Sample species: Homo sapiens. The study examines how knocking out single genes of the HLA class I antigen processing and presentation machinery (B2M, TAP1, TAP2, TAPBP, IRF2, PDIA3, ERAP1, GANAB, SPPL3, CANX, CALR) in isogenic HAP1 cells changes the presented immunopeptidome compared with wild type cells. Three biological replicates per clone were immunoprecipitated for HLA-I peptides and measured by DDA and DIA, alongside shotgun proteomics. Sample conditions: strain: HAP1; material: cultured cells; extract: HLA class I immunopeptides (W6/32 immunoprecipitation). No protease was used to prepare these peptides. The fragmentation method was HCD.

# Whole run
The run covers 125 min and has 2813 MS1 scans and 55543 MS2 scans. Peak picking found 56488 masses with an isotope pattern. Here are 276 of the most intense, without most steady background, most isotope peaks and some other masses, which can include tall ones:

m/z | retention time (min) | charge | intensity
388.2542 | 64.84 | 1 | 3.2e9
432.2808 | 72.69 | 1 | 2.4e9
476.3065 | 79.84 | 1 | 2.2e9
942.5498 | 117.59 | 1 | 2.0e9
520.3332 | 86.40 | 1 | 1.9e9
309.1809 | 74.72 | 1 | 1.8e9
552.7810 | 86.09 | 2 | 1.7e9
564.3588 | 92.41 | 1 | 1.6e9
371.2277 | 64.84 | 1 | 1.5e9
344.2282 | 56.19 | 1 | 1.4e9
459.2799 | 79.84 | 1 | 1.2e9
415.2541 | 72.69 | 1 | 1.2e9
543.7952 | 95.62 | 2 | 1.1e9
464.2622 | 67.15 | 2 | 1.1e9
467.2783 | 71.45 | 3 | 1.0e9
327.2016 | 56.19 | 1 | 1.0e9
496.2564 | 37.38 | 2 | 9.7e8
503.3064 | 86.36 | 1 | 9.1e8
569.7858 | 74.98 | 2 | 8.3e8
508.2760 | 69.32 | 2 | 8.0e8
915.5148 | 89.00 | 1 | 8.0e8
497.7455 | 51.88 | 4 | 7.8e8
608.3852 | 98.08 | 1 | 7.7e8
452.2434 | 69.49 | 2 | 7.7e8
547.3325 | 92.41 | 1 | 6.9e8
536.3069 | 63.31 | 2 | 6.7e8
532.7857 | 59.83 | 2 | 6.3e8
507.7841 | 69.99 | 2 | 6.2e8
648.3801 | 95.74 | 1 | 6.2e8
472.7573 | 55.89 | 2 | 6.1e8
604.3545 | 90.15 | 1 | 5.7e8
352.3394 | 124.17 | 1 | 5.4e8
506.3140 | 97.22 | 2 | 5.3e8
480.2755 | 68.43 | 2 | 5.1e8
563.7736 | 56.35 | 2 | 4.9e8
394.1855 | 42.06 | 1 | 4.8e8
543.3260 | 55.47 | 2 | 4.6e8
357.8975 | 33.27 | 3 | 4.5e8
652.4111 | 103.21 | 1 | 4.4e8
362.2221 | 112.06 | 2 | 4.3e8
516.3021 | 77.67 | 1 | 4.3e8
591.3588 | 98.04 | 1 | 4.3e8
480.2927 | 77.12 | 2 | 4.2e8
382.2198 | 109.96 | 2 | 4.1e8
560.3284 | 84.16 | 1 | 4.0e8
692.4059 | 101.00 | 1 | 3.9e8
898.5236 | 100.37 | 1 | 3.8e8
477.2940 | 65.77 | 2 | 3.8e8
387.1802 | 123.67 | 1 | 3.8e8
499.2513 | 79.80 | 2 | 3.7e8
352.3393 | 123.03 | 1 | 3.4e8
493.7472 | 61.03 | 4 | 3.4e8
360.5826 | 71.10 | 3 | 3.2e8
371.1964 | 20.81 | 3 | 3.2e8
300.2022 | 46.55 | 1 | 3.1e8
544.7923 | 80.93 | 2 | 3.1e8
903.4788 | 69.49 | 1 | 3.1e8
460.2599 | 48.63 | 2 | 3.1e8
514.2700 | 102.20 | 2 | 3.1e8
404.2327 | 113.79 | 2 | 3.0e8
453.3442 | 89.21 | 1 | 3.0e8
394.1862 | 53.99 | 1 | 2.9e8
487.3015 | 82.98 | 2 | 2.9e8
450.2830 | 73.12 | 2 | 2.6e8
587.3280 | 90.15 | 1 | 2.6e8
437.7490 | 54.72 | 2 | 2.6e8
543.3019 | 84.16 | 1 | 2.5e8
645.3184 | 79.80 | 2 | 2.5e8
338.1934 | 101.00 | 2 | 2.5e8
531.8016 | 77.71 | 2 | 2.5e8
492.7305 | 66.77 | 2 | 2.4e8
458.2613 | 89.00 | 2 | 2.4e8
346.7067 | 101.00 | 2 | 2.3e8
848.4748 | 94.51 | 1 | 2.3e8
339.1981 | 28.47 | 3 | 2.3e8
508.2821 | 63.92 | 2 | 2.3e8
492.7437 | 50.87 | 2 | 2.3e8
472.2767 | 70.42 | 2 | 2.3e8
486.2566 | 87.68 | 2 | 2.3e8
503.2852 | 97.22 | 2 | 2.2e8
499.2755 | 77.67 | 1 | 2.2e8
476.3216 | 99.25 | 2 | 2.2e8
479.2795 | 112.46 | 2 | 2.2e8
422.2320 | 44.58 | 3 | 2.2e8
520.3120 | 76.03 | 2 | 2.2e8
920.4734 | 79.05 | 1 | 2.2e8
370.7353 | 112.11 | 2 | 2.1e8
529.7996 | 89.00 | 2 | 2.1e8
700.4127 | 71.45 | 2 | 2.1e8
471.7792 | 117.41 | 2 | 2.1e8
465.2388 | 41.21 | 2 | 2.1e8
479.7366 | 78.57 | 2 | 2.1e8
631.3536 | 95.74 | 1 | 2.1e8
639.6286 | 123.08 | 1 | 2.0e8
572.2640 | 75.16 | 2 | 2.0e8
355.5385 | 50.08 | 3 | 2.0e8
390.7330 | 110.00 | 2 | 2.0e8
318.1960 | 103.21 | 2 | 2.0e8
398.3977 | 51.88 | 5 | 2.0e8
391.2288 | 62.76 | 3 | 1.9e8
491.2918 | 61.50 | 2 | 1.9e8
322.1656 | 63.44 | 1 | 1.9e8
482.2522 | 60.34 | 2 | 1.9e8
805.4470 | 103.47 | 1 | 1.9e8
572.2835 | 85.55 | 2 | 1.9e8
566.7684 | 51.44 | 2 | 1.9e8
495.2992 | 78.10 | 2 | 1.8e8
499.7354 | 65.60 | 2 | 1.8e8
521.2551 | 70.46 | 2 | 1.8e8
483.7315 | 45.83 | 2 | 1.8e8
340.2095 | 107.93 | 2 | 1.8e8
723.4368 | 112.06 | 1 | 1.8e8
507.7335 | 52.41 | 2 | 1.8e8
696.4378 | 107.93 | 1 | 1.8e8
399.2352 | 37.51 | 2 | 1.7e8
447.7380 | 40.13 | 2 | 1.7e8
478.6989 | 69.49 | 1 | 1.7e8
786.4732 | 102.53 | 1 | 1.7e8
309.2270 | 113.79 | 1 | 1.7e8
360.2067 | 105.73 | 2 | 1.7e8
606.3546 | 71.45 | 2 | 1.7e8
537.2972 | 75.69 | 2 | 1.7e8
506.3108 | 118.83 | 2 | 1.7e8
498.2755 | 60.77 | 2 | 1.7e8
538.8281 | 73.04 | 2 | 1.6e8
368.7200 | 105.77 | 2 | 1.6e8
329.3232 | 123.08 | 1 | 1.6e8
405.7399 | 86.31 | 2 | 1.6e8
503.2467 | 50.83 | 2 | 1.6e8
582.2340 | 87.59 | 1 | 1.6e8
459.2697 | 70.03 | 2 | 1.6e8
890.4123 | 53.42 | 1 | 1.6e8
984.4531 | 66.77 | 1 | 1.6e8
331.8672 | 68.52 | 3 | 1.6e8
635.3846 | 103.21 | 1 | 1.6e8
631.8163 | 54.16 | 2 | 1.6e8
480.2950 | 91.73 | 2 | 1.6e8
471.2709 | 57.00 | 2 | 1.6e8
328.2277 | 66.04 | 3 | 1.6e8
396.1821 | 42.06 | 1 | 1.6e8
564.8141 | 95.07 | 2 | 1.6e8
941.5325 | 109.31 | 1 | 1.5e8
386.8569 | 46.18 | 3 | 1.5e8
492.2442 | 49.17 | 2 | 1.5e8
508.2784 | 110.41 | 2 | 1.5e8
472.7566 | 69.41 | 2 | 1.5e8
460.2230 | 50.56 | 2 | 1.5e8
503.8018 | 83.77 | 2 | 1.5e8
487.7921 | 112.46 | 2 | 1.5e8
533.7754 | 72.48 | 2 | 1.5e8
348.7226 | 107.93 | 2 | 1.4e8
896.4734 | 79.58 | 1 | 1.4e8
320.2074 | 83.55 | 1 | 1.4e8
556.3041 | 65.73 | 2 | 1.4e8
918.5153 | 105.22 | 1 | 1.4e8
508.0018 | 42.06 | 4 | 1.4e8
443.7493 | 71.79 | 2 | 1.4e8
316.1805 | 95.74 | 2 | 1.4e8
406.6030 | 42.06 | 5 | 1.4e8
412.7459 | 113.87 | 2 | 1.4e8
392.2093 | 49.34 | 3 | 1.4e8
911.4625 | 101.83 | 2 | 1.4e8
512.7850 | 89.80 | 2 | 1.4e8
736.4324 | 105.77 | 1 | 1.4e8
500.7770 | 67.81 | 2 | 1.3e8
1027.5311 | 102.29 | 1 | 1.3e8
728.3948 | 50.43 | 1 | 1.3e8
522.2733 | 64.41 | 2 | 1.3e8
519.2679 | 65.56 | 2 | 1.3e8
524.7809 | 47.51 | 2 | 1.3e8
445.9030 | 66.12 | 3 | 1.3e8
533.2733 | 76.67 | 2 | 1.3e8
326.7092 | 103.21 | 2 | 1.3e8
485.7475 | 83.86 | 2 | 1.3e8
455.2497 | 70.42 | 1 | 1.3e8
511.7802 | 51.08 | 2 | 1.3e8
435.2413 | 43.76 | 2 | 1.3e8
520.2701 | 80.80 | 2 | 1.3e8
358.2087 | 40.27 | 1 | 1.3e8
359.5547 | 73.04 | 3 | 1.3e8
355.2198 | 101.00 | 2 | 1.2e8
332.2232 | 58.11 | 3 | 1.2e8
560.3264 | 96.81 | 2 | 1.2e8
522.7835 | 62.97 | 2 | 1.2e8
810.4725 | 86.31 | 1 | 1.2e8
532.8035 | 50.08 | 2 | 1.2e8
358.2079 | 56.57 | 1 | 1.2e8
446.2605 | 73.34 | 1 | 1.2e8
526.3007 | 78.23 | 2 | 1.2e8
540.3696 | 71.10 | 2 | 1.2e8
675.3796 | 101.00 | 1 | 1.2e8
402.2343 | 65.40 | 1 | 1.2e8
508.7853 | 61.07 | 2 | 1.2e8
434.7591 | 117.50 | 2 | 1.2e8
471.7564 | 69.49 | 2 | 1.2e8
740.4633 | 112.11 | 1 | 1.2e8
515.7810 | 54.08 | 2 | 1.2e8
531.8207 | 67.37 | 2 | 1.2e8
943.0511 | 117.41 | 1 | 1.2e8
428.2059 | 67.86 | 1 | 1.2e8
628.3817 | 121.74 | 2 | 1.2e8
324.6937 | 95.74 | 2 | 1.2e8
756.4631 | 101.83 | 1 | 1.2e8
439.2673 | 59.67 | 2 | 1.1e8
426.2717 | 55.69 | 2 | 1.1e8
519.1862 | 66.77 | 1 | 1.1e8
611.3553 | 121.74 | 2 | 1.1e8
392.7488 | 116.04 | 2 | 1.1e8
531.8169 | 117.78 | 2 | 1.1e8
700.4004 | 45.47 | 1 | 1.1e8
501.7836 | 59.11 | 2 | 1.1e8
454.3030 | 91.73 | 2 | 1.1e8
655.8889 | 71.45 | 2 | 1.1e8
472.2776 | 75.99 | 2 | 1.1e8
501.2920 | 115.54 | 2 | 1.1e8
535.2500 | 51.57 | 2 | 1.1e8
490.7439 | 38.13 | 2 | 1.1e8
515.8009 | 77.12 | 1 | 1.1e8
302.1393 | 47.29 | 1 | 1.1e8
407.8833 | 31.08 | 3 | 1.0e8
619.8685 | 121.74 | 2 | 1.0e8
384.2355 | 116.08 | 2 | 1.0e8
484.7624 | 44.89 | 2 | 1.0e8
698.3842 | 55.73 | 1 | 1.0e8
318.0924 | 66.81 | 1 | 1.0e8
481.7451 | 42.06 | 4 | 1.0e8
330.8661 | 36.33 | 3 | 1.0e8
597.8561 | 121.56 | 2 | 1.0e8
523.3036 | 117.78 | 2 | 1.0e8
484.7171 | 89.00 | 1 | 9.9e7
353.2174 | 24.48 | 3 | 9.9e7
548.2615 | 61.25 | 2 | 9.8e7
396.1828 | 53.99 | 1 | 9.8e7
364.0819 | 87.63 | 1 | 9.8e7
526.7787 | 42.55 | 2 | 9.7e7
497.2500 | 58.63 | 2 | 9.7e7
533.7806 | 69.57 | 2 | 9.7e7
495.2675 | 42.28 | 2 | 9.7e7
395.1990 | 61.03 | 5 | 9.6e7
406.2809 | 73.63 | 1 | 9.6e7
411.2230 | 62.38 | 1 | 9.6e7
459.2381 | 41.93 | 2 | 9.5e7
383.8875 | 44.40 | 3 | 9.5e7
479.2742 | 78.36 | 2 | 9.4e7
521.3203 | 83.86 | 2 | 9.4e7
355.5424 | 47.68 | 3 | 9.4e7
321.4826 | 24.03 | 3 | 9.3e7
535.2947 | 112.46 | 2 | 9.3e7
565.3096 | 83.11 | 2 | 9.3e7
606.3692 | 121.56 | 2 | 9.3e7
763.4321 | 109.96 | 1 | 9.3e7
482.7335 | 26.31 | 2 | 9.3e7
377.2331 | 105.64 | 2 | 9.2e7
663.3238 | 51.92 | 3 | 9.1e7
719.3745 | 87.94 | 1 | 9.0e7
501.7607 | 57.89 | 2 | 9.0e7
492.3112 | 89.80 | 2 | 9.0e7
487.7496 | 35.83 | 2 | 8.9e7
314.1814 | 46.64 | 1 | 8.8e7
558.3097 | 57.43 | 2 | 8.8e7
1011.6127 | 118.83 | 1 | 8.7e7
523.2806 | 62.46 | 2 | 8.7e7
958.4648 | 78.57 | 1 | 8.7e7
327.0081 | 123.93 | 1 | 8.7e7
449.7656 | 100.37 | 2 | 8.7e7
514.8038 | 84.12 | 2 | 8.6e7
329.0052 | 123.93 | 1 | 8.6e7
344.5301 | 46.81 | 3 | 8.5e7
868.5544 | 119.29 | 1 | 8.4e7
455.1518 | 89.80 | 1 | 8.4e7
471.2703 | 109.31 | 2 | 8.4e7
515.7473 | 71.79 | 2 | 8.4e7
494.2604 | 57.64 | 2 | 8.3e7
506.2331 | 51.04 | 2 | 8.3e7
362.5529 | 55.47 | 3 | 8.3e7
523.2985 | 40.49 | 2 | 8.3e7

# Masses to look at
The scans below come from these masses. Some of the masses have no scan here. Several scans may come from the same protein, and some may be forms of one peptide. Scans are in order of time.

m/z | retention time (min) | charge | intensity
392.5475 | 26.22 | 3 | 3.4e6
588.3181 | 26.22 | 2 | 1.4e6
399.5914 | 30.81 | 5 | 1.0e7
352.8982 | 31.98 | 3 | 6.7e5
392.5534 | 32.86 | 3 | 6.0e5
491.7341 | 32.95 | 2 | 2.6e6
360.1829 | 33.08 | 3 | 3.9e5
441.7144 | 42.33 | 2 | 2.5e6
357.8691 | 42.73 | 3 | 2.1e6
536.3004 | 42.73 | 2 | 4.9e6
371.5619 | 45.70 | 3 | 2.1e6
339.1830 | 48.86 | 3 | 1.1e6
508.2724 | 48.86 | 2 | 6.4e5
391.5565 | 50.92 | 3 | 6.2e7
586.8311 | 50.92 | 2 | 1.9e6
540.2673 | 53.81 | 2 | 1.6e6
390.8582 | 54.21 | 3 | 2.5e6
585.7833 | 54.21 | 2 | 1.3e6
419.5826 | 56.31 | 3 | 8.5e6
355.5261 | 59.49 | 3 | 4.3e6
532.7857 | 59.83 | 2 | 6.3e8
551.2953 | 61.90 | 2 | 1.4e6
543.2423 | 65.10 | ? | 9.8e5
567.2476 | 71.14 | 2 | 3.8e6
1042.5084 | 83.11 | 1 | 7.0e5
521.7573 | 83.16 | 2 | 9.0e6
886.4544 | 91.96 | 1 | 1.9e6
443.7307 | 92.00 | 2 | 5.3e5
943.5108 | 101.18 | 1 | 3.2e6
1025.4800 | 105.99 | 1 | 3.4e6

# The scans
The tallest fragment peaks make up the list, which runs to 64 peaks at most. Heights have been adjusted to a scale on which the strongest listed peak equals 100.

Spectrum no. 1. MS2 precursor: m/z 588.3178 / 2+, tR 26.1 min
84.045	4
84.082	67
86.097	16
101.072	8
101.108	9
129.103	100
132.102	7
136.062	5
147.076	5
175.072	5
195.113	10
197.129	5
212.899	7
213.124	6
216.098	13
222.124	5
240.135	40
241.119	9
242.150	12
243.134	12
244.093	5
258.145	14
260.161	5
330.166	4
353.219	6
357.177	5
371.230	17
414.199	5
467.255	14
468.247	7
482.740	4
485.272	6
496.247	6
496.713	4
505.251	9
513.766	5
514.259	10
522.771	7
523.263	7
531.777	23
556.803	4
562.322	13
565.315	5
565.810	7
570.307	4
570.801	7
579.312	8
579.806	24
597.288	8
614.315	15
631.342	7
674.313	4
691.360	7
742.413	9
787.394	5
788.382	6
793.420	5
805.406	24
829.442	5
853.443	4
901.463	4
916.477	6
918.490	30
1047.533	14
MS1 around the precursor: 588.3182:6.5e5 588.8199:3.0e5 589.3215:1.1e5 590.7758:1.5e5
Leading candidate: KEINEKSSQL (confident)
Peaks accounted for: 132.102 [y1]; 260.161 [y2]; 562.322 [y5]; 691.360 [y6]; 805.406 [y7]; 918.490 [y8]; 1047.533 [y9]; 258.145 [b2]; 371.230 [b3]; 485.272 [b4]; 614.315 [b5]; 742.413 [b6]; 829.442 [b7]; 916.477 [b8]; 522.771 [b9²⁺]; 242.150 [y2-H2O]; 243.134 [y2-NH3]; 330.166 [y3-NH3]; 787.394 [y7-H2O]; 788.382 [y7-NH3]; 901.463 [y8-NH3]; 240.135 [b2-H2O]; 241.119 [b2-NH3]; 353.219 [b3-H2O]; 468.247 [b4-NH3]; 597.288 [b5-NH3]; 513.766 [b9-H2O²⁺]; 514.259 [b9-NH3²⁺]; 101.108 [a1]; 579.312 [parent-H2O²⁺]; 579.806 [parent-NH3²⁺]; 147.076 [int SS-CO]; 175.072 [int SS]; 216.098 [int SQ]; 244.093 [int NE]; 357.177 [int EIN]; 84.045 [E-H2O immonium]; 84.082 [K-NH3 immonium]; 86.097 [L/I immonium]; 101.072 [Q immonium]

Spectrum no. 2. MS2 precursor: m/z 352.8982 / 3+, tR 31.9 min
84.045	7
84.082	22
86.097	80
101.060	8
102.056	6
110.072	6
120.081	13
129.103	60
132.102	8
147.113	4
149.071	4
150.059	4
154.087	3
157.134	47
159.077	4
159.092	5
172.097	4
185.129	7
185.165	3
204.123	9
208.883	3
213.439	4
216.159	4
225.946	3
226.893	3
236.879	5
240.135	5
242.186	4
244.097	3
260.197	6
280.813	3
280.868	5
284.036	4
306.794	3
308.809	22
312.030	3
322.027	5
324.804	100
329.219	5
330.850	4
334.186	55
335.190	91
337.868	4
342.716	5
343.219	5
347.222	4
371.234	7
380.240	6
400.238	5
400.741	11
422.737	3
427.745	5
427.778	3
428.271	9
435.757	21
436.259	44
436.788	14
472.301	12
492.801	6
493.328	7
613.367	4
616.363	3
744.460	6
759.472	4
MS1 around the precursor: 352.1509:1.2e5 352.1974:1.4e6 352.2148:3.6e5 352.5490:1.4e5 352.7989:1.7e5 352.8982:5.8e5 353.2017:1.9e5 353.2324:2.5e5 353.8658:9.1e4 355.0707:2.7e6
Leading candidate: ALKKNLEKI (confident)
Peaks accounted for: 132.102 [y1]; 260.197 [y2]; 616.363 [y5]; 744.460 [y6]; 436.788 [y7²⁺]; 493.328 [y8²⁺]; 329.219 [y8³⁺]; 185.129 [b2]; 242.186 [y2-H2O]; 371.234 [y3-H2O]; 427.778 [y7-H2O²⁺]; 428.271 [y7-NH3²⁺]; 157.134 [a2]; 347.222 [parent-NH3³⁺]; 84.045 [E-H2O immonium]; 84.082 [K-NH3 immonium]; 86.097 [L/I immonium]; 102.056 [E immonium]

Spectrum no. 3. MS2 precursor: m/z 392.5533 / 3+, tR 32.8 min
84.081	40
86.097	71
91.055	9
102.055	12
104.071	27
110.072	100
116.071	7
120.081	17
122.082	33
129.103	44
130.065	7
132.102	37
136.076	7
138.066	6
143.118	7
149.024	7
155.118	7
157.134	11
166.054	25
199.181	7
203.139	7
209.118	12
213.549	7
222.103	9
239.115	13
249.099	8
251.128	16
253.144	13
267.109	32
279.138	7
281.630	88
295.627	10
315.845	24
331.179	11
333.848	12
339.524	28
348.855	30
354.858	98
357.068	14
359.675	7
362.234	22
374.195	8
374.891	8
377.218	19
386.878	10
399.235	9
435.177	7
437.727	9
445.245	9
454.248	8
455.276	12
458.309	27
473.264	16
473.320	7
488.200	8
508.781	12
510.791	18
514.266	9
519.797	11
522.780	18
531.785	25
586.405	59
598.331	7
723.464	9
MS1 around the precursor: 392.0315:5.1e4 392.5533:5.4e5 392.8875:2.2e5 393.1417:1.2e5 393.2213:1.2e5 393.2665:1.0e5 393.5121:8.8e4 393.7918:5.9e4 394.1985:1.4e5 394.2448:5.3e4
Leading candidate: HEWHKRVAL (confident)
Peaks accounted for: 132.102 [y1]; 203.139 [y2]; 458.309 [y4]; 586.405 [y5]; 723.464 [y6]; 362.234 [y6²⁺]; 455.276 [y7²⁺]; 519.797 [y8²⁺]; 267.109 [b2]; 295.627 [b4²⁺]; 359.675 [b5²⁺]; 437.727 [b6²⁺]; 522.780 [b8²⁺]; 510.791 [y8-H2O²⁺]; 249.099 [b2-H2O]; 435.177 [b3-H2O]; 514.266 [b8-NH3²⁺]; 239.115 [a2]; 386.878 [parent-NH3³⁺]; 84.081 [K-NH3 immonium]; 86.097 [L/I immonium]; 102.055 [E immonium]; 110.072 [H immonium]

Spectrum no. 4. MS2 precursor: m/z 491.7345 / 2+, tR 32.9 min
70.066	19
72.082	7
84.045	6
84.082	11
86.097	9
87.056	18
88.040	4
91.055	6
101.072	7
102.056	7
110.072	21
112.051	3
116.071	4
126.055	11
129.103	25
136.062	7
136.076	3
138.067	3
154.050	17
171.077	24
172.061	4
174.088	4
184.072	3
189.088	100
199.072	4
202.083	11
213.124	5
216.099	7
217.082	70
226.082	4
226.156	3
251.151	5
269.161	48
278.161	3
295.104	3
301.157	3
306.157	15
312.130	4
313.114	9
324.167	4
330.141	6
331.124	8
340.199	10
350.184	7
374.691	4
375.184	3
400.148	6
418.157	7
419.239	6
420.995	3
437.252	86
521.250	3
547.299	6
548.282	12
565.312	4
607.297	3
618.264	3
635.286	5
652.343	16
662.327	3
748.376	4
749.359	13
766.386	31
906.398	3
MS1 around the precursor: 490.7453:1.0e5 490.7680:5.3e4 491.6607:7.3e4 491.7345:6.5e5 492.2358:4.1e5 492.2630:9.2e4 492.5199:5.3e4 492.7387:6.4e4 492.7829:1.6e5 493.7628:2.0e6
Leading candidate: SENSQPAHL (confident)
Peaks accounted for: 269.161 [y2]; 340.199 [y3]; 437.252 [y4]; 565.312 [y5]; 652.343 [y6]; 766.386 [y7]; 217.082 [b2]; 331.124 [b3]; 418.157 [b4]; 251.151 [y2-H2O]; 419.239 [y4-H2O]; 548.282 [y5-NH3]; 748.376 [y7-H2O]; 749.359 [y7-NH3]; 374.691 [y7-H2O²⁺]; 375.184 [y7-NH3²⁺]; 199.072 [b2-H2O]; 313.114 [b3-H2O]; 400.148 [b4-H2O]; 189.088 [a2]; 174.088 [int NS-CO]; 184.072 [int NS-H2O]; 202.083 [int NS]; 216.099 [int SQ]; 306.157 [int PAH]; 312.130 [int NSQ-H2O]; 330.141 [int NSQ]; 70.066 [P immonium]; 84.045 [E-H2O immonium]; 86.097 [L/I immonium]; 87.056 [N immonium]; 101.072 [Q immonium]; 102.056 [E immonium]; 110.072 [H immonium]

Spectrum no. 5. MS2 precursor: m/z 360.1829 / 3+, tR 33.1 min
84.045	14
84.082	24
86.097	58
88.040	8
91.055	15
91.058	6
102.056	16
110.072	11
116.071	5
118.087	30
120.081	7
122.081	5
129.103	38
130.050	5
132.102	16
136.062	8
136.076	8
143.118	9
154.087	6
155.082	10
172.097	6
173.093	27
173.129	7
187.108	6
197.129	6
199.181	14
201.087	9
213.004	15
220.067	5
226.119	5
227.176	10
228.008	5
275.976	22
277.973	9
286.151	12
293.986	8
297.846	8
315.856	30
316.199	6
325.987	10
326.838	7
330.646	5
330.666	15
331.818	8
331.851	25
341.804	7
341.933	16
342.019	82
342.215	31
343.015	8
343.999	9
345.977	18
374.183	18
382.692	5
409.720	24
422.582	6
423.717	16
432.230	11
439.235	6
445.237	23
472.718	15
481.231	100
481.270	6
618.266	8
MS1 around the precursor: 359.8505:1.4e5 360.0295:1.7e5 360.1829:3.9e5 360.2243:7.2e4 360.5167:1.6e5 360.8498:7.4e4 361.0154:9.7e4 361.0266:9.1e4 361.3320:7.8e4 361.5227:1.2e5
Leading candidate: REMSRSVDV (confident)
Peaks accounted for: 118.087 [y1]; 286.151 [b2]; 330.666 [b5²⁺]; 374.183 [b6²⁺]; 423.717 [b7²⁺]; 481.231 [b8²⁺]; 472.718 [b8-NH3²⁺]; 84.045 [E-H2O immonium]; 88.040 [D immonium]; 102.056 [E immonium]

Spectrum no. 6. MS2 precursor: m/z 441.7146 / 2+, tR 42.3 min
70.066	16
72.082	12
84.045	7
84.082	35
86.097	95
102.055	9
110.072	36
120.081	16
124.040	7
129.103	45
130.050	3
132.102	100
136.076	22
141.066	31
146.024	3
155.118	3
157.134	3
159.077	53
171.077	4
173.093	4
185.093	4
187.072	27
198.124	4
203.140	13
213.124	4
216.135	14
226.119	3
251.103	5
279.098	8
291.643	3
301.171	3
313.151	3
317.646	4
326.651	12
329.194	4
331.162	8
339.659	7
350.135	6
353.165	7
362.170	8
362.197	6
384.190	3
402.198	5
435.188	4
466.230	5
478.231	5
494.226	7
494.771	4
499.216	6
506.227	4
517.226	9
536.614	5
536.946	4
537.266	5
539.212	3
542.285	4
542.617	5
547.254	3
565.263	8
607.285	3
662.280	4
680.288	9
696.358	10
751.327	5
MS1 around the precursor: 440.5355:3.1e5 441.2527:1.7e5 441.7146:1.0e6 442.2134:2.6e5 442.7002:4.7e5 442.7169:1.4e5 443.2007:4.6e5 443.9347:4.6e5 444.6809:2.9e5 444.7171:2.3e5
Leading candidate: GESKDYAL (likely)
Peaks accounted for: 132.102 [y1]; 203.140 [y2]; 696.358 [y6]; 187.072 [b2]; 402.198 [b4]; 517.226 [b5]; 680.288 [b6]; 751.327 [b7]; 384.190 [b4-H2O]; 499.216 [b5-H2O]; 662.280 [b6-H2O]; 159.077 [a2]; 198.124 [int SK-H2O]; 216.135 [int SK]; 251.103 [int DY-CO]; 279.098 [int DY]; 313.151 [int SKD-H2O]; 331.162 [int SKD]; 350.135 [int DYA]; 478.231 [int KDYA]; 494.226 [int SKDY]; 84.045 [E-H2O immonium]; 84.082 [K-NH3 immonium]; 86.097 [L/I immonium]; 102.055 [E immonium]; 136.076 [Y immonium]

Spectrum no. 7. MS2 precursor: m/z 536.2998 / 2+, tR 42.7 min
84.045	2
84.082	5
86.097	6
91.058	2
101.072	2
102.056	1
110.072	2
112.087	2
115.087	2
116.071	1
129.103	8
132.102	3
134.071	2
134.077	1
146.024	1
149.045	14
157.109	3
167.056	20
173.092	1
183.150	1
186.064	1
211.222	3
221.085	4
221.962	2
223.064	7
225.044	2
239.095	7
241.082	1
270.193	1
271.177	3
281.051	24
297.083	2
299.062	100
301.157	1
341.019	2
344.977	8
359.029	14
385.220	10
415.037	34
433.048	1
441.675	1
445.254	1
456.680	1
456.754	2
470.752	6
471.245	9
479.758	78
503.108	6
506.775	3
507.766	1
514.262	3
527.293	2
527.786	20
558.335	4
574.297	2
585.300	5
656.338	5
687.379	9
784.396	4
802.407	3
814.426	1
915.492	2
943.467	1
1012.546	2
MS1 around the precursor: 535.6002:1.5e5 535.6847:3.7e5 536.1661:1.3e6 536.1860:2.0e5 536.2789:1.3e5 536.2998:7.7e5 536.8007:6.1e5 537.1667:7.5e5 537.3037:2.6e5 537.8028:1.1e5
Leading candidate: no confident match

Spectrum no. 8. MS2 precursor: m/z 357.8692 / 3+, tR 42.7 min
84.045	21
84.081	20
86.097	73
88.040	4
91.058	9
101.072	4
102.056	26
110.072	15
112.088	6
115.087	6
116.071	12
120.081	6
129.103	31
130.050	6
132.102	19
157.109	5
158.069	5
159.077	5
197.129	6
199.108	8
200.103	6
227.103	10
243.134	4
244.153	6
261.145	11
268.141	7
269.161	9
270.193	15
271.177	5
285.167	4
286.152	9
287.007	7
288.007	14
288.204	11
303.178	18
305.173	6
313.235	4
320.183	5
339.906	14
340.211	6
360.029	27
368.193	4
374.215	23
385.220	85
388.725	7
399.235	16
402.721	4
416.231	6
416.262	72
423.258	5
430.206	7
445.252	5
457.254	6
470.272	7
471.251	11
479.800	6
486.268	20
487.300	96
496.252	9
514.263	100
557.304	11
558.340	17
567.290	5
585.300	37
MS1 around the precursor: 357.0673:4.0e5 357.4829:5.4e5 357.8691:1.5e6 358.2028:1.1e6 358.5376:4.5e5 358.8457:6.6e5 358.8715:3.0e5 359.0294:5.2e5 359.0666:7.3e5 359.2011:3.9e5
Leading candidate: RLDEAAQRL (confident)
Peaks accounted for: 132.102 [y1]; 288.204 [y2]; 416.262 [y3]; 487.300 [y4]; 244.153 [y4²⁺]; 558.340 [y5]; 268.141 [y7³⁺]; 270.193 [b2]; 385.220 [b3]; 514.263 [b4]; 585.300 [b5]; 271.177 [y2-NH3]; 399.235 [y3-NH3]; 470.272 [y4-NH3]; 368.193 [b3-NH3]; 496.252 [b4-H2O]; 567.290 [b5-H2O]; 486.268 [a4]; 557.304 [a5]; 200.103 [int AQ]; 285.167 [int QR]; 84.045 [E-H2O immonium]; 86.097 [L/I immonium]; 88.040 [D immonium]; 101.072 [Q immonium]; 102.056 [E immonium]; 112.088 [R-NH3 immonium]

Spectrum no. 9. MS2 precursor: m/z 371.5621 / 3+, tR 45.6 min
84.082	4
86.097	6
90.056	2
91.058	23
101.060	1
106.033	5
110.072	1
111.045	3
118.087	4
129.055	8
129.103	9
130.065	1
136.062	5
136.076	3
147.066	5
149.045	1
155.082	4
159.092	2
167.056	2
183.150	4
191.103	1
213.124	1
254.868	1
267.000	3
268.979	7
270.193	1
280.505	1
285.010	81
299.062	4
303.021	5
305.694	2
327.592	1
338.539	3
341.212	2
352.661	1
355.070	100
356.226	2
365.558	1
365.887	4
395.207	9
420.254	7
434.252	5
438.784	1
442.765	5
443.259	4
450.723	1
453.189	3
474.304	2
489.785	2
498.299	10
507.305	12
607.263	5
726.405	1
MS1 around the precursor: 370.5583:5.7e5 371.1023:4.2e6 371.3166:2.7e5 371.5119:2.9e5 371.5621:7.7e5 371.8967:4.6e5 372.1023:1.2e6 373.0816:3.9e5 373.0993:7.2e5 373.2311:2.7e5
Leading candidate: RLPSRAWKV (probable)
Peaks accounted for: 118.087 [y1]; 270.193 [b2]; 305.694 [b5²⁺]; 341.212 [b6²⁺]; 434.252 [b7²⁺]; 498.299 [b8²⁺]; 489.785 [b8-NH3²⁺]; 365.558 [parent-H2O³⁺]; 365.887 [parent-NH3³⁺]; 84.082 [K-NH3 immonium]; 86.097 [L/I immonium]; 159.092 [W immonium]

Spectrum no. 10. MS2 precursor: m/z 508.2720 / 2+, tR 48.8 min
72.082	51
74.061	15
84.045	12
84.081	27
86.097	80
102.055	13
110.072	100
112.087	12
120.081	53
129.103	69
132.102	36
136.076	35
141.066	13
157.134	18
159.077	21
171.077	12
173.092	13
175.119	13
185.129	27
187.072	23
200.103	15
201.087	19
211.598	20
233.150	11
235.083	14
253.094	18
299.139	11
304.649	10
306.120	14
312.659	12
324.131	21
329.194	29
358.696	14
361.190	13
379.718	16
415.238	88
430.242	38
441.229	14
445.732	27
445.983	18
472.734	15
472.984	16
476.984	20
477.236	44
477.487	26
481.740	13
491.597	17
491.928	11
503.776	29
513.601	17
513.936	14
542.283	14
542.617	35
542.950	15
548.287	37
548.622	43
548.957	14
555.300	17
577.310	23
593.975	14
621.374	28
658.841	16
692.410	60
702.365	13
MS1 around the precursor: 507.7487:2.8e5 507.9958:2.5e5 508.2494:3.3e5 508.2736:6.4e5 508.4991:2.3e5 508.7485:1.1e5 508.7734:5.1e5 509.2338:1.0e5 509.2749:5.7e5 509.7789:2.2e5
Leading candidate: GEHAGRIYL (confident)
Peaks accounted for: 132.102 [y1]; 621.374 [y5]; 692.410 [y6]; 415.238 [y7²⁺]; 187.072 [b2]; 324.131 [b3]; 304.649 [b6²⁺]; 361.190 [b7²⁺]; 306.120 [b3-H2O]; 159.077 [a2]; 84.045 [E-H2O immonium]; 86.097 [L/I immonium]; 102.055 [E immonium]; 110.072 [H immonium]; 112.087 [R-NH3 immonium]; 136.076 [Y immonium]

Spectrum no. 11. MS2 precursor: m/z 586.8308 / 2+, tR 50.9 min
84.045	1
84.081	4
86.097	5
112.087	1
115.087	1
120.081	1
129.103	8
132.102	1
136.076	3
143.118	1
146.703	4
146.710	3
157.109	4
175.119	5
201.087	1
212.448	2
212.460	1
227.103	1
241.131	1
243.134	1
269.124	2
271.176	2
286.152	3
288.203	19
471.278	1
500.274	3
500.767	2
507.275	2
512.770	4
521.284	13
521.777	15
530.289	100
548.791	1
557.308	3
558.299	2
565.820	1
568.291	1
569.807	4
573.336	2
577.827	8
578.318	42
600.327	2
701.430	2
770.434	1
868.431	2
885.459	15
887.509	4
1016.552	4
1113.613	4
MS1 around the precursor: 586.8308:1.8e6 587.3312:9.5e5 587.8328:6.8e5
Leading candidate: REWKGIDRL (confident)
Peaks accounted for: 132.102 [y1]; 288.203 [y2]; 573.336 [y5]; 701.430 [y6]; 887.509 [y7]; 1016.552 [y8]; 286.152 [b2]; 600.327 [b4]; 770.434 [b6]; 885.459 [b7]; 521.284 [b8²⁺]; 271.176 [y2-NH3]; 269.124 [b2-NH3]; 868.431 [b7-NH3]; 512.770 [b8-NH3²⁺]; 577.827 [parent-H2O²⁺]; 578.318 [parent-NH3²⁺]; 84.045 [E-H2O immonium]; 84.081 [K-NH3 immonium]; 86.097 [L/I immonium]; 112.087 [R-NH3 immonium]

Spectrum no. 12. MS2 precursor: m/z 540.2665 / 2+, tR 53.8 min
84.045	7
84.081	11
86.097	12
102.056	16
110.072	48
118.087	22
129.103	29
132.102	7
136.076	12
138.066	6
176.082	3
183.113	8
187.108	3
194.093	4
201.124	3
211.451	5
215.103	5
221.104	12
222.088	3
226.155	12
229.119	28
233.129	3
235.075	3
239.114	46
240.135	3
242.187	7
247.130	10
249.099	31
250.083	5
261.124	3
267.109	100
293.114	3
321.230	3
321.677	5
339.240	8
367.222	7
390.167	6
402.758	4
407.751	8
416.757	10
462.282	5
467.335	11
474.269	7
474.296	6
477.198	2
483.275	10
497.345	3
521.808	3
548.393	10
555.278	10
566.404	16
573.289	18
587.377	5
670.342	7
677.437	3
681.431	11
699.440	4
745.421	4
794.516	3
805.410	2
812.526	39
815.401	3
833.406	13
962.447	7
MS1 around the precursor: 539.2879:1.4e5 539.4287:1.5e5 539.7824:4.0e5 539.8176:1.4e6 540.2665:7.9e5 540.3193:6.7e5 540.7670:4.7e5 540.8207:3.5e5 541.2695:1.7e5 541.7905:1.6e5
Leading candidate: KEVESPYEV (confident)
Peaks accounted for: 118.087 [y1]; 247.130 [y2]; 573.289 [b5]; 670.342 [b6]; 833.406 [b7]; 962.447 [b8]; 229.119 [y2-H2O]; 240.135 [b2-H2O]; 555.278 [b5-H2O]; 815.401 [b7-H2O]; 805.410 [a7]; 84.045 [E-H2O immonium]; 84.081 [K-NH3 immonium]; 102.056 [E immonium]; 136.076 [Y immonium]

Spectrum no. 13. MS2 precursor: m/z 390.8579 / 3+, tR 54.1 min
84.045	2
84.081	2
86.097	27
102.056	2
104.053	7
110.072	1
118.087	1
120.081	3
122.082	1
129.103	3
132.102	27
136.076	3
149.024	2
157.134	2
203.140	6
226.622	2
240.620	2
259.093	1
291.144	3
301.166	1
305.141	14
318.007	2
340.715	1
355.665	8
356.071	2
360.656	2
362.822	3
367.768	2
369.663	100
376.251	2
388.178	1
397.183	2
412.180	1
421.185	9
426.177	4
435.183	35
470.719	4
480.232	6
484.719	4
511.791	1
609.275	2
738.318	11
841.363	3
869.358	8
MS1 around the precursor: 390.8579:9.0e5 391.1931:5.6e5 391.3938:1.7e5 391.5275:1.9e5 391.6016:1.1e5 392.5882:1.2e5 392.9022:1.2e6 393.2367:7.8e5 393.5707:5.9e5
Leading candidate: REGHEEMVAL (confident)
Peaks accounted for: 132.102 [y1]; 203.140 [y2]; 480.232 [b4]; 240.620 [b4²⁺]; 609.275 [b5]; 305.141 [b5²⁺]; 738.318 [b6]; 369.663 [b6²⁺]; 869.358 [b7]; 435.183 [b7²⁺]; 484.719 [b8²⁺]; 360.656 [b6-H2O²⁺]; 426.177 [b7-H2O²⁺]; 841.363 [a7]; 259.093 [int EE]; 84.045 [E-H2O immonium]; 86.097 [L/I immonium]; 102.056 [E immonium]; 104.053 [M immonium]; 110.072 [H immonium]

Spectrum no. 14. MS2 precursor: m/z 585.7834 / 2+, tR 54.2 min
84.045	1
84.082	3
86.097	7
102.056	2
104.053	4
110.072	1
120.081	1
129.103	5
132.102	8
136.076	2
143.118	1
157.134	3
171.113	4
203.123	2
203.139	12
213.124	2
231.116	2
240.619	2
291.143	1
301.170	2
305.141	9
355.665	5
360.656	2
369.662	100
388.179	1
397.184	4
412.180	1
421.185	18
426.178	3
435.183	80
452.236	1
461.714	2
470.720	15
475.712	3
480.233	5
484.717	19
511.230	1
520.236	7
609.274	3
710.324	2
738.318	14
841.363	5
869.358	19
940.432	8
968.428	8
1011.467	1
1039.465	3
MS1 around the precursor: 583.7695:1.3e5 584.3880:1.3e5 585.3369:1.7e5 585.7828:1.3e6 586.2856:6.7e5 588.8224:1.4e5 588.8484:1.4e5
Same neutral mass as scan 13, at another charge and at about the same time. The peaks in common include scan 13's b5²⁺, b6, b6²⁺, b7, b7²⁺, b8²⁺, y1 and y2.
Leading candidate: REGHEEMVAL (confident)
Peaks accounted for: 132.102 [y1]; 203.139 [y2]; 480.233 [b4]; 609.274 [b5]; 305.141 [b5²⁺]; 738.318 [b6]; 369.662 [b6²⁺]; 869.358 [b7]; 435.183 [b7²⁺]; 968.428 [b8]; 484.717 [b8²⁺]; 1039.465 [b9]; 520.236 [b9²⁺]; 360.656 [b6-H2O²⁺]; 426.178 [b7-H2O²⁺]; 475.712 [b8-H2O²⁺]; 511.230 [b9-H2O²⁺]; 452.236 [a4]; 710.324 [a6]; 841.363 [a7]; 940.432 [a8]; 1011.467 [a9]; 143.118 [int VA-CO]; 171.113 [int VA]; 203.123 [int MV-CO]; 231.116 [int MV]; 84.045 [E-H2O immonium]; 86.097 [L/I immonium]; 102.056 [E immonium]; 104.053 [M immonium]; 110.072 [H immonium]

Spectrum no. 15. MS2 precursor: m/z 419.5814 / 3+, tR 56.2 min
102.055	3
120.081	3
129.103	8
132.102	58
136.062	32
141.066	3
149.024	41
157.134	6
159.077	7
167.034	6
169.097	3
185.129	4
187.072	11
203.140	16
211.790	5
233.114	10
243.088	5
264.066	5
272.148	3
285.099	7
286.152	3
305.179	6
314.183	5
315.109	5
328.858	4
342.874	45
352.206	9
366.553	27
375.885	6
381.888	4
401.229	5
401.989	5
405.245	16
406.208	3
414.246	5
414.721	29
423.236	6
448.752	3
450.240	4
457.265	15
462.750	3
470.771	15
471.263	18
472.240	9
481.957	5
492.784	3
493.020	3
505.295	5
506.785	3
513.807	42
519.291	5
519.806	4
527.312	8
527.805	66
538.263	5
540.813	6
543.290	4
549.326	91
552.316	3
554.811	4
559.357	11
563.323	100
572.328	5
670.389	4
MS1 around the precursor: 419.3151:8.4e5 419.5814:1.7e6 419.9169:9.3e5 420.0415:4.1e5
Leading candidate: REKEERILAL (probable) / LRGSEERLLAL (unlikely)
The evidence is split between these peptides.
Peaks accounted for (best match): 132.102 [y1]; 203.140 [y2]; 286.152 [b2]; 414.246 [b3]; 543.290 [b4]; 272.148 [b4²⁺]; 414.721 [b6²⁺]; 471.263 [b7²⁺]; 527.805 [b8²⁺]; 563.323 [b9²⁺]; 185.129 [y2-H2O]; 406.208 [b6-NH3²⁺]; 462.750 [b7-NH3²⁺]; 519.291 [b8-NH3²⁺]; 554.811 [b9-NH3²⁺]; 102.055 [E immonium]

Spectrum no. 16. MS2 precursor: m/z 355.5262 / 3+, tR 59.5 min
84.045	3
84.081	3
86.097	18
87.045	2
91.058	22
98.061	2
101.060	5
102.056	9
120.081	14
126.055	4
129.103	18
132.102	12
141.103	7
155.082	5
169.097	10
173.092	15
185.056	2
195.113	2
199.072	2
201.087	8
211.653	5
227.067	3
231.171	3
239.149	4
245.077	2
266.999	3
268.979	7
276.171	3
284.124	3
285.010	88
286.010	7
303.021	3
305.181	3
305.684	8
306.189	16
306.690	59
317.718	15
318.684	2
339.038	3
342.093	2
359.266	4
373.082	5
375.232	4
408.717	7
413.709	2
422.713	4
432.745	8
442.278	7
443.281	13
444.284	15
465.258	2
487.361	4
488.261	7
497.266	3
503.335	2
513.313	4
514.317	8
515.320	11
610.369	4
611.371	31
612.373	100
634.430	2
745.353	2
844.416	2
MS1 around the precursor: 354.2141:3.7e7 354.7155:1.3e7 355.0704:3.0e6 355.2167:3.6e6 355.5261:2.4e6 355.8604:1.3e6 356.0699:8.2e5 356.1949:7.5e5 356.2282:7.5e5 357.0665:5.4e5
Leading candidate: AEDDFKKVL (confident)
Peaks accounted for: 132.102 [y1]; 231.171 [y2]; 359.266 [y3]; 487.361 [y4]; 634.430 [y5]; 317.718 [y5²⁺]; 375.232 [y6²⁺]; 432.745 [y7²⁺]; 497.266 [y8²⁺]; 201.087 [b2]; 488.261 [y8-H2O²⁺]; 173.092 [a2]; 84.045 [E-H2O immonium]; 84.081 [K-NH3 immonium]; 86.097 [L/I immonium]; 102.056 [E immonium]; 120.081 [F immonium]

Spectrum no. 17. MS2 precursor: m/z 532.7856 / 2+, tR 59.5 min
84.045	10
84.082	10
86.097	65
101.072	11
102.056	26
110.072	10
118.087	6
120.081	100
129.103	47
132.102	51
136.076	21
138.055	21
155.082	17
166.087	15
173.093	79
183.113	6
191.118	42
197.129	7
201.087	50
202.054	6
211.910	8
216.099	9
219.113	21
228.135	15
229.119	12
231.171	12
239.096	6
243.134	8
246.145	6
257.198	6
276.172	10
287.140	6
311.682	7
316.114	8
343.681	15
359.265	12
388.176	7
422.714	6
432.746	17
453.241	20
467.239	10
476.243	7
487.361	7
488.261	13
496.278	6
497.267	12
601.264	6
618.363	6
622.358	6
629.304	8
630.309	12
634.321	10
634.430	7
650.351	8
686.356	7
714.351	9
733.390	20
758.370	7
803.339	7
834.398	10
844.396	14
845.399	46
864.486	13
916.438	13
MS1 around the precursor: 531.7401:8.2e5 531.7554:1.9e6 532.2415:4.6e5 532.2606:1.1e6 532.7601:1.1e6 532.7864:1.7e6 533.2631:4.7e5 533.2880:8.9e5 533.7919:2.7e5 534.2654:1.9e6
Same neutral mass as scan 16, at another charge and at about the same time. Recurring here: that scan's b2, y1, y2, y3, y4, y5, y7²⁺ and y8²⁺.
Leading candidate: AEDDFKKVL (confident)
Peaks accounted for: 132.102 [y1]; 231.171 [y2]; 359.265 [y3]; 487.361 [y4]; 634.430 [y5]; 864.486 [y7]; 432.746 [y7²⁺]; 497.267 [y8²⁺]; 201.087 [b2]; 316.114 [b3]; 834.398 [b7]; 467.239 [b8²⁺]; 488.261 [y8-H2O²⁺]; 916.438 [b8-NH3]; 173.093 [a2]; 257.198 [int KK]; 276.172 [int FK]; 84.045 [E-H2O immonium]; 84.082 [K-NH3 immonium]; 86.097 [L/I immonium]; 102.056 [E immonium]; 120.081 [F immonium]

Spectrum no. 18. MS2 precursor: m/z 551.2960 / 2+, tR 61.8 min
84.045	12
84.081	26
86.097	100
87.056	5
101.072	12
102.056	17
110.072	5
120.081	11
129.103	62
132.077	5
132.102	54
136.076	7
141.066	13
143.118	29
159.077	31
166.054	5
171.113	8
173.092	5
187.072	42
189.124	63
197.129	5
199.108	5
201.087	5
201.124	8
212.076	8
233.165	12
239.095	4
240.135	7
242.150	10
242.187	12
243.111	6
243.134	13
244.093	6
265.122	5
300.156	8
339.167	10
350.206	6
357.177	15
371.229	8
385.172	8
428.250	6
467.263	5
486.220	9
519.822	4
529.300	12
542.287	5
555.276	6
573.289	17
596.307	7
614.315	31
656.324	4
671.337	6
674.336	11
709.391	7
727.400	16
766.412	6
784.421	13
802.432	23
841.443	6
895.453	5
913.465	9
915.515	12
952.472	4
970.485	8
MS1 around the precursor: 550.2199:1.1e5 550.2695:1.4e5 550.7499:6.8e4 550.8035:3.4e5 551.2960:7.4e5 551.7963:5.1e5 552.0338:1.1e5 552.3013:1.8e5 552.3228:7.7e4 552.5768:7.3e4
Leading candidate: GEIKTPTGEGL (confident)
Peaks accounted for: 132.102 [y1]; 189.124 [y2]; 573.289 [y6]; 674.336 [y7]; 802.432 [y8]; 915.515 [y9]; 187.072 [b2]; 300.156 [b3]; 428.250 [b4]; 529.300 [b5]; 727.400 [b7]; 784.421 [b8]; 913.465 [b9]; 970.485 [b10]; 171.113 [y2-H2O]; 357.177 [y4-H2O]; 555.276 [y6-H2O]; 656.324 [y7-H2O]; 709.391 [b7-H2O]; 766.412 [b8-H2O]; 895.453 [b9-H2O]; 952.472 [b10-H2O]; 159.077 [a2]; 542.287 [parent-H2O²⁺]; 199.108 [int TP]; 242.187 [int IK]; 243.134 [int EI]; 244.093 [int GEG]; 371.229 [int EIK]; 385.172 [int PTGE]; 84.045 [E-H2O immonium]; 84.081 [K-NH3 immonium]; 86.097 [L/I immonium]; 102.056 [E immonium]

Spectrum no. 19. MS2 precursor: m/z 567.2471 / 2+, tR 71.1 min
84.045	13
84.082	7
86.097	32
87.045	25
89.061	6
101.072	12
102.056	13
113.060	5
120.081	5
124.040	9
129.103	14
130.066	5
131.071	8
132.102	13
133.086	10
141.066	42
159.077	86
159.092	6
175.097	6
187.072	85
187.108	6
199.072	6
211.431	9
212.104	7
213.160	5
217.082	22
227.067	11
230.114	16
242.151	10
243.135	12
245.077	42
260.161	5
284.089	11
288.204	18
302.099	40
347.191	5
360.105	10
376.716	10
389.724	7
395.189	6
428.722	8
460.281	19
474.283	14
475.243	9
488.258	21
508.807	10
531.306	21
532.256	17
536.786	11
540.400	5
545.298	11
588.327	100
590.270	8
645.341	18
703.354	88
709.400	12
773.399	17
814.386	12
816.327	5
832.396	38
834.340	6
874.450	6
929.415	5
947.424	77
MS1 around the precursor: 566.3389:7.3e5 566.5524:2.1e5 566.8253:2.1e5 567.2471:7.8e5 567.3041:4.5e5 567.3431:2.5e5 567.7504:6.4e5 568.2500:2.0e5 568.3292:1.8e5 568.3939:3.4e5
Leading candidate: GEDEDGGWRL (confident)
Peaks accounted for: 132.102 [y1]; 288.204 [y2]; 474.283 [y3]; 531.306 [y4]; 588.327 [y5]; 703.354 [y6]; 832.396 [y7]; 947.424 [y8]; 187.072 [b2]; 302.099 [b3]; 814.386 [y7-H2O]; 929.415 [y8-H2O]; 284.089 [b3-H2O]; 159.077 [a2]; 217.082 [int ED-CO]; 227.067 [int ED-H2O]; 245.077 [int ED]; 360.105 [int DED]; 84.045 [E-H2O immonium]; 86.097 [L/I immonium]; 102.056 [E immonium]; 159.092 [W immonium]

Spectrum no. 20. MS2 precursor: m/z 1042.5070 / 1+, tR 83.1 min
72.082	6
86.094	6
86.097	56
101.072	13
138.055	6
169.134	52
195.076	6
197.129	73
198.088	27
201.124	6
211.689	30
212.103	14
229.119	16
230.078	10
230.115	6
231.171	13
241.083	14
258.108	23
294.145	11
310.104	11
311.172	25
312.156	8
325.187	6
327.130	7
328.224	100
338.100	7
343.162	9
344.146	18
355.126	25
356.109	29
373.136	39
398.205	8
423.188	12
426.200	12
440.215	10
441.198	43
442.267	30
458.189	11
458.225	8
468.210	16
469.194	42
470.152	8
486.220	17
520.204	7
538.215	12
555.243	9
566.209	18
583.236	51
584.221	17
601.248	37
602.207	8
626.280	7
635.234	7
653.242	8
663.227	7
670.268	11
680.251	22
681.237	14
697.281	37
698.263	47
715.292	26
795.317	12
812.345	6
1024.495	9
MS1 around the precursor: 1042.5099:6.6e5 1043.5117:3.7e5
Leading candidate: QEDLDNPVL (confident)
Peaks accounted for: 231.171 [y2]; 328.224 [y3]; 442.267 [y4]; 258.108 [b2]; 373.136 [b3]; 486.220 [b4]; 601.248 [b5]; 715.292 [b6]; 812.345 [b7]; 468.210 [b4-H2O]; 469.194 [b4-NH3]; 583.236 [b5-H2O]; 584.221 [b5-NH3]; 697.281 [b6-H2O]; 698.263 [b6-NH3]; 795.317 [b7-NH3]; 101.072 [a1]; 230.115 [a2]; 458.225 [a4]; 1024.495 [parent-H2O]; 169.134 [int PV-CO]; 197.129 [int PV]; 201.124 [int DL-CO]; 212.103 [int NP]; 229.119 [int DL]; 230.078 [int DN]; 311.172 [int NPV]; 327.130 [int DNP]; 343.162 [int LDN]; 344.146 [int DLD]; 426.200 [int DNPV]; 440.215 [int LDNP]; 458.189 [int DLDN]; 72.082 [V immonium]; 86.097 [L/I immonium]

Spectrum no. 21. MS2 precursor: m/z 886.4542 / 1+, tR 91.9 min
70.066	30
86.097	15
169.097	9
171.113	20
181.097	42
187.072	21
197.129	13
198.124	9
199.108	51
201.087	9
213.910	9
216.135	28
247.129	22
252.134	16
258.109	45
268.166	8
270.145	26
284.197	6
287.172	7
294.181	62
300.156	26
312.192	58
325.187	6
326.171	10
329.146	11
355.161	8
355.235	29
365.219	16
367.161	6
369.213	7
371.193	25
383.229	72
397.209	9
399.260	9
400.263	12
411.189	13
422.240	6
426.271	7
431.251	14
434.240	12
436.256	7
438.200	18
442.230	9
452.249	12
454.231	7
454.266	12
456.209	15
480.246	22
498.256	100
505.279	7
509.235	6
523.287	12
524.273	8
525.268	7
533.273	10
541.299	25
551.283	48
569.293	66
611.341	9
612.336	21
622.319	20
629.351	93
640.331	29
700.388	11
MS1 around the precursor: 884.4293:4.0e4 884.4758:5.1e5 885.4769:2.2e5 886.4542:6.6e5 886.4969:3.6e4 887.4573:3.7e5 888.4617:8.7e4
Leading candidate: GEAPTLADL (confident)
Peaks accounted for: 247.129 [y2]; 431.251 [y4]; 629.351 [y6]; 700.388 [y7]; 187.072 [b2]; 258.109 [b3]; 355.161 [b4]; 456.209 [b5]; 569.293 [b6]; 640.331 [b7]; 300.156 [y3-H2O]; 611.341 [y6-H2O]; 438.200 [b5-H2O]; 551.283 [b6-H2O]; 622.319 [b7-H2O]; 541.299 [a6]; 612.336 [a7]; 252.134 [int APT-H2O]; 270.145 [int APT]; 294.181 [int PTL-H2O]; 312.192 [int PTL]; 383.229 [int APTL]; 498.256 [int PTLAD]; 70.066 [P immonium]; 86.097 [L/I immonium]

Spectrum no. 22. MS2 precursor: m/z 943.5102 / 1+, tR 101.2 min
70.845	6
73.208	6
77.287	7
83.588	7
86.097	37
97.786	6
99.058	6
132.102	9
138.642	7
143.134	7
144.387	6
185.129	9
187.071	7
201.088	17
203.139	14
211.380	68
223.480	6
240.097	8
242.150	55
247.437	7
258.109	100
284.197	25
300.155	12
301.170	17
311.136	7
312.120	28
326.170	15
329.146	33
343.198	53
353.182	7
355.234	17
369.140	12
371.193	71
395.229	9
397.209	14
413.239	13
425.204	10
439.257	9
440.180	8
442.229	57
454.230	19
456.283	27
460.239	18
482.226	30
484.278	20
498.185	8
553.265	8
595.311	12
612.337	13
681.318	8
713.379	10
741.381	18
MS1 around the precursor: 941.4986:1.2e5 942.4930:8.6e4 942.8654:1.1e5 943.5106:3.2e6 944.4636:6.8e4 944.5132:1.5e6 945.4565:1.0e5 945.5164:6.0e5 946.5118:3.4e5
Leading candidate: AEGLLQEAL (confident)
Peaks accounted for: 132.102 [y1]; 203.139 [y2]; 460.239 [y4]; 201.088 [b2]; 258.109 [b3]; 371.193 [b4]; 484.278 [b5]; 612.337 [b6]; 741.381 [b7]; 185.129 [y2-H2O]; 442.229 [y4-H2O]; 353.182 [b4-H2O]; 595.311 [b6-NH3]; 343.198 [a4]; 456.283 [a5]; 713.379 [a7]; 284.197 [int GLL]; 300.155 [int EGL]; 311.136 [int QEA-H2O]; 329.146 [int QEA]; 355.234 [int LLQ]; 413.239 [int EGLL]; 86.097 [L/I immonium]

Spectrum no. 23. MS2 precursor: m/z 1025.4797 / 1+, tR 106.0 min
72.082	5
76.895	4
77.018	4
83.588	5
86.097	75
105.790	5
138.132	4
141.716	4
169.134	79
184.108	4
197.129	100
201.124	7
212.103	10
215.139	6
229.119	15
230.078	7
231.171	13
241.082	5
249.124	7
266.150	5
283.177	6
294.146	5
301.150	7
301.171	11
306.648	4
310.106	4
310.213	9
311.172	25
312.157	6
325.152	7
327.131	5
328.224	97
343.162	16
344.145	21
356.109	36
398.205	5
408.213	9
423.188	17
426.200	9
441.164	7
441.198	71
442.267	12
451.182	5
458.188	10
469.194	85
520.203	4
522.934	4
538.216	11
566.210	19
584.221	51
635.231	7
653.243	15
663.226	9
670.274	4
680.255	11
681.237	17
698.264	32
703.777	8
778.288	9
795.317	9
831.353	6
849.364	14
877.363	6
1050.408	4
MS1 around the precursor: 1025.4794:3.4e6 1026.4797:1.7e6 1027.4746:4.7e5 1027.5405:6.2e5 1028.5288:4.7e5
Against scan 20, this peptide measures about 17.03 Da lighter. Shared peaks include scan 20's y2, y3 and y4. Moved by the same mass: that scan's b2 to 241.082, b3 to 356.109, b4 to 469.194, b5 to 584.221, b6 to 698.264.
Leading candidate: [-17.0265]-QEDLDNPVL (confident)
Peaks accounted for: 231.171 [y2]; 328.224 [y3]; 442.267 [y4]; 241.082 [b2]; 356.109 [b3]; 469.194 [b4]; 584.221 [b5]; 698.264 [b6]; 795.317 [b7]; 310.213 [y3-H2O]; 451.182 [b4-H2O]; 566.210 [b5-H2O]; 680.255 [b6-H2O]; 681.237 [b6-NH3]; 778.288 [b7-NH3]; 877.363 [b8-NH3]; 441.198 [a4]; 670.274 [a6]; 169.134 [int PV-CO]; 184.108 [int NP-CO]; 197.129 [int PV]; 201.124 [int DL-CO]; 212.103 [int NP]; 229.119 [int DL]; 230.078 [int DN]; 311.172 [int NPV]; 327.131 [int DNP]; 343.162 [int LDN]; 344.145 [int DLD]; 426.200 [int DNPV]; 458.188 [int DLDN]; 72.082 [V immonium]; 86.097 [L/I immonium]

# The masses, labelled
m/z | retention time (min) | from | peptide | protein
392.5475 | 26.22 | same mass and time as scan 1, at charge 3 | KEINEKSSQL | DNTTIP2
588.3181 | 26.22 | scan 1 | KEINEKSSQL | DNTTIP2
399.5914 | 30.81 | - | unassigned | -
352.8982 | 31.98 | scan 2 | ALKKNLEKI | CENPH
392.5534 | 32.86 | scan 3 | HEWHKRVAL | XAB2
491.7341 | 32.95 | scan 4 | SENSQPAHL | HERC1
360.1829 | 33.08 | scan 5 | REMSRSVDV | COPE
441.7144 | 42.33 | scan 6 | GESKDYAL (uncertain) | SVIL, if the peptide is right
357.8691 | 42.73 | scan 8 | RLDEAAQRL | XAB2
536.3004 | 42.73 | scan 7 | unassigned | -
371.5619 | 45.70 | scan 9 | RLPSRAWKV | HERC1
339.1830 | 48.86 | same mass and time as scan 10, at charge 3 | GEHAGRIYL | EDC3
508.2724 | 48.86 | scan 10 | GEHAGRIYL | EDC3
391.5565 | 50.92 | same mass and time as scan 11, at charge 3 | REWKGIDRL | RRP1B
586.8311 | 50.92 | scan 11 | REWKGIDRL | RRP1B
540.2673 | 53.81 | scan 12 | KEVESPYEV | GIGYF2
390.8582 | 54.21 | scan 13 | REGHEEMVAL | ANKHD1 (or a close relative)
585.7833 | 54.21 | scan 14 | REGHEEMVAL | ANKHD1 (or a close relative)
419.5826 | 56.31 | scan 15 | REKEERILAL | AMOTL1 (or a close relative)
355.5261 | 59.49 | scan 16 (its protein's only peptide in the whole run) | AEDDFKKVL | DNAJC3 (rests on one peptide)
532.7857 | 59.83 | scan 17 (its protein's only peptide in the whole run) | AEDDFKKVL | DNAJC3 (rests on one peptide)
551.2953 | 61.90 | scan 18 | GEIKTPTGEGL | SVIL
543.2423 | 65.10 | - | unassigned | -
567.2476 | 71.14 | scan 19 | GEDEDGGWRL | GIGYF2
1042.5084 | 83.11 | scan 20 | QEDLDNPVL | ANKHD1
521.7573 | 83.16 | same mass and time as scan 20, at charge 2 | QEDLDNPVL | ANKHD1
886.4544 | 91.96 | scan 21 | GEAPTLADL | VARS1
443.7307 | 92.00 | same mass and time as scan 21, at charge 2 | GEAPTLADL | VARS1
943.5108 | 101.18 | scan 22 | AEGLLQEAL | COPE
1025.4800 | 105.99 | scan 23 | [-17.0265]-QEDLDNPVL | ANKHD1

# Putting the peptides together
- Scans 3 and 8: 2 peptides of Pre-mRNA-splicing factor SYF1 (XAB2, Q9HCS7). These scans cover residues 192-200 and 358-366 of its 855 residues.
- Scans 4 and 9: 2 peptides of Probable E3 ubiquitin-protein ligase HERC1 (HERC1, Q15751). These scans cover residues 977-985 and 4506-4514 of its 4861 residues.
- Scans 5 and 22: 2 peptides of Coatomer subunit epsilon (COPE, O14579). These scans cover residues 106-114 and 235-243 of its 308 residues.
- Scans 12 and 19: 2 peptides of GRB10-interacting GYF protein 2 (GIGYF2, Q6Y7W6). These scans cover residues 213-222 and 1162-1170 of its 1299 residues.
- Scans 13, 14, 20 and 23: 2 peptides of Ankyrin repeat and KH domain-containing protein 1 (ANKHD1, Q8IWZ3). These scans cover residues 110-118 and 480-489 of its 2542 residues. 1 of the peptides could also come from a close relative.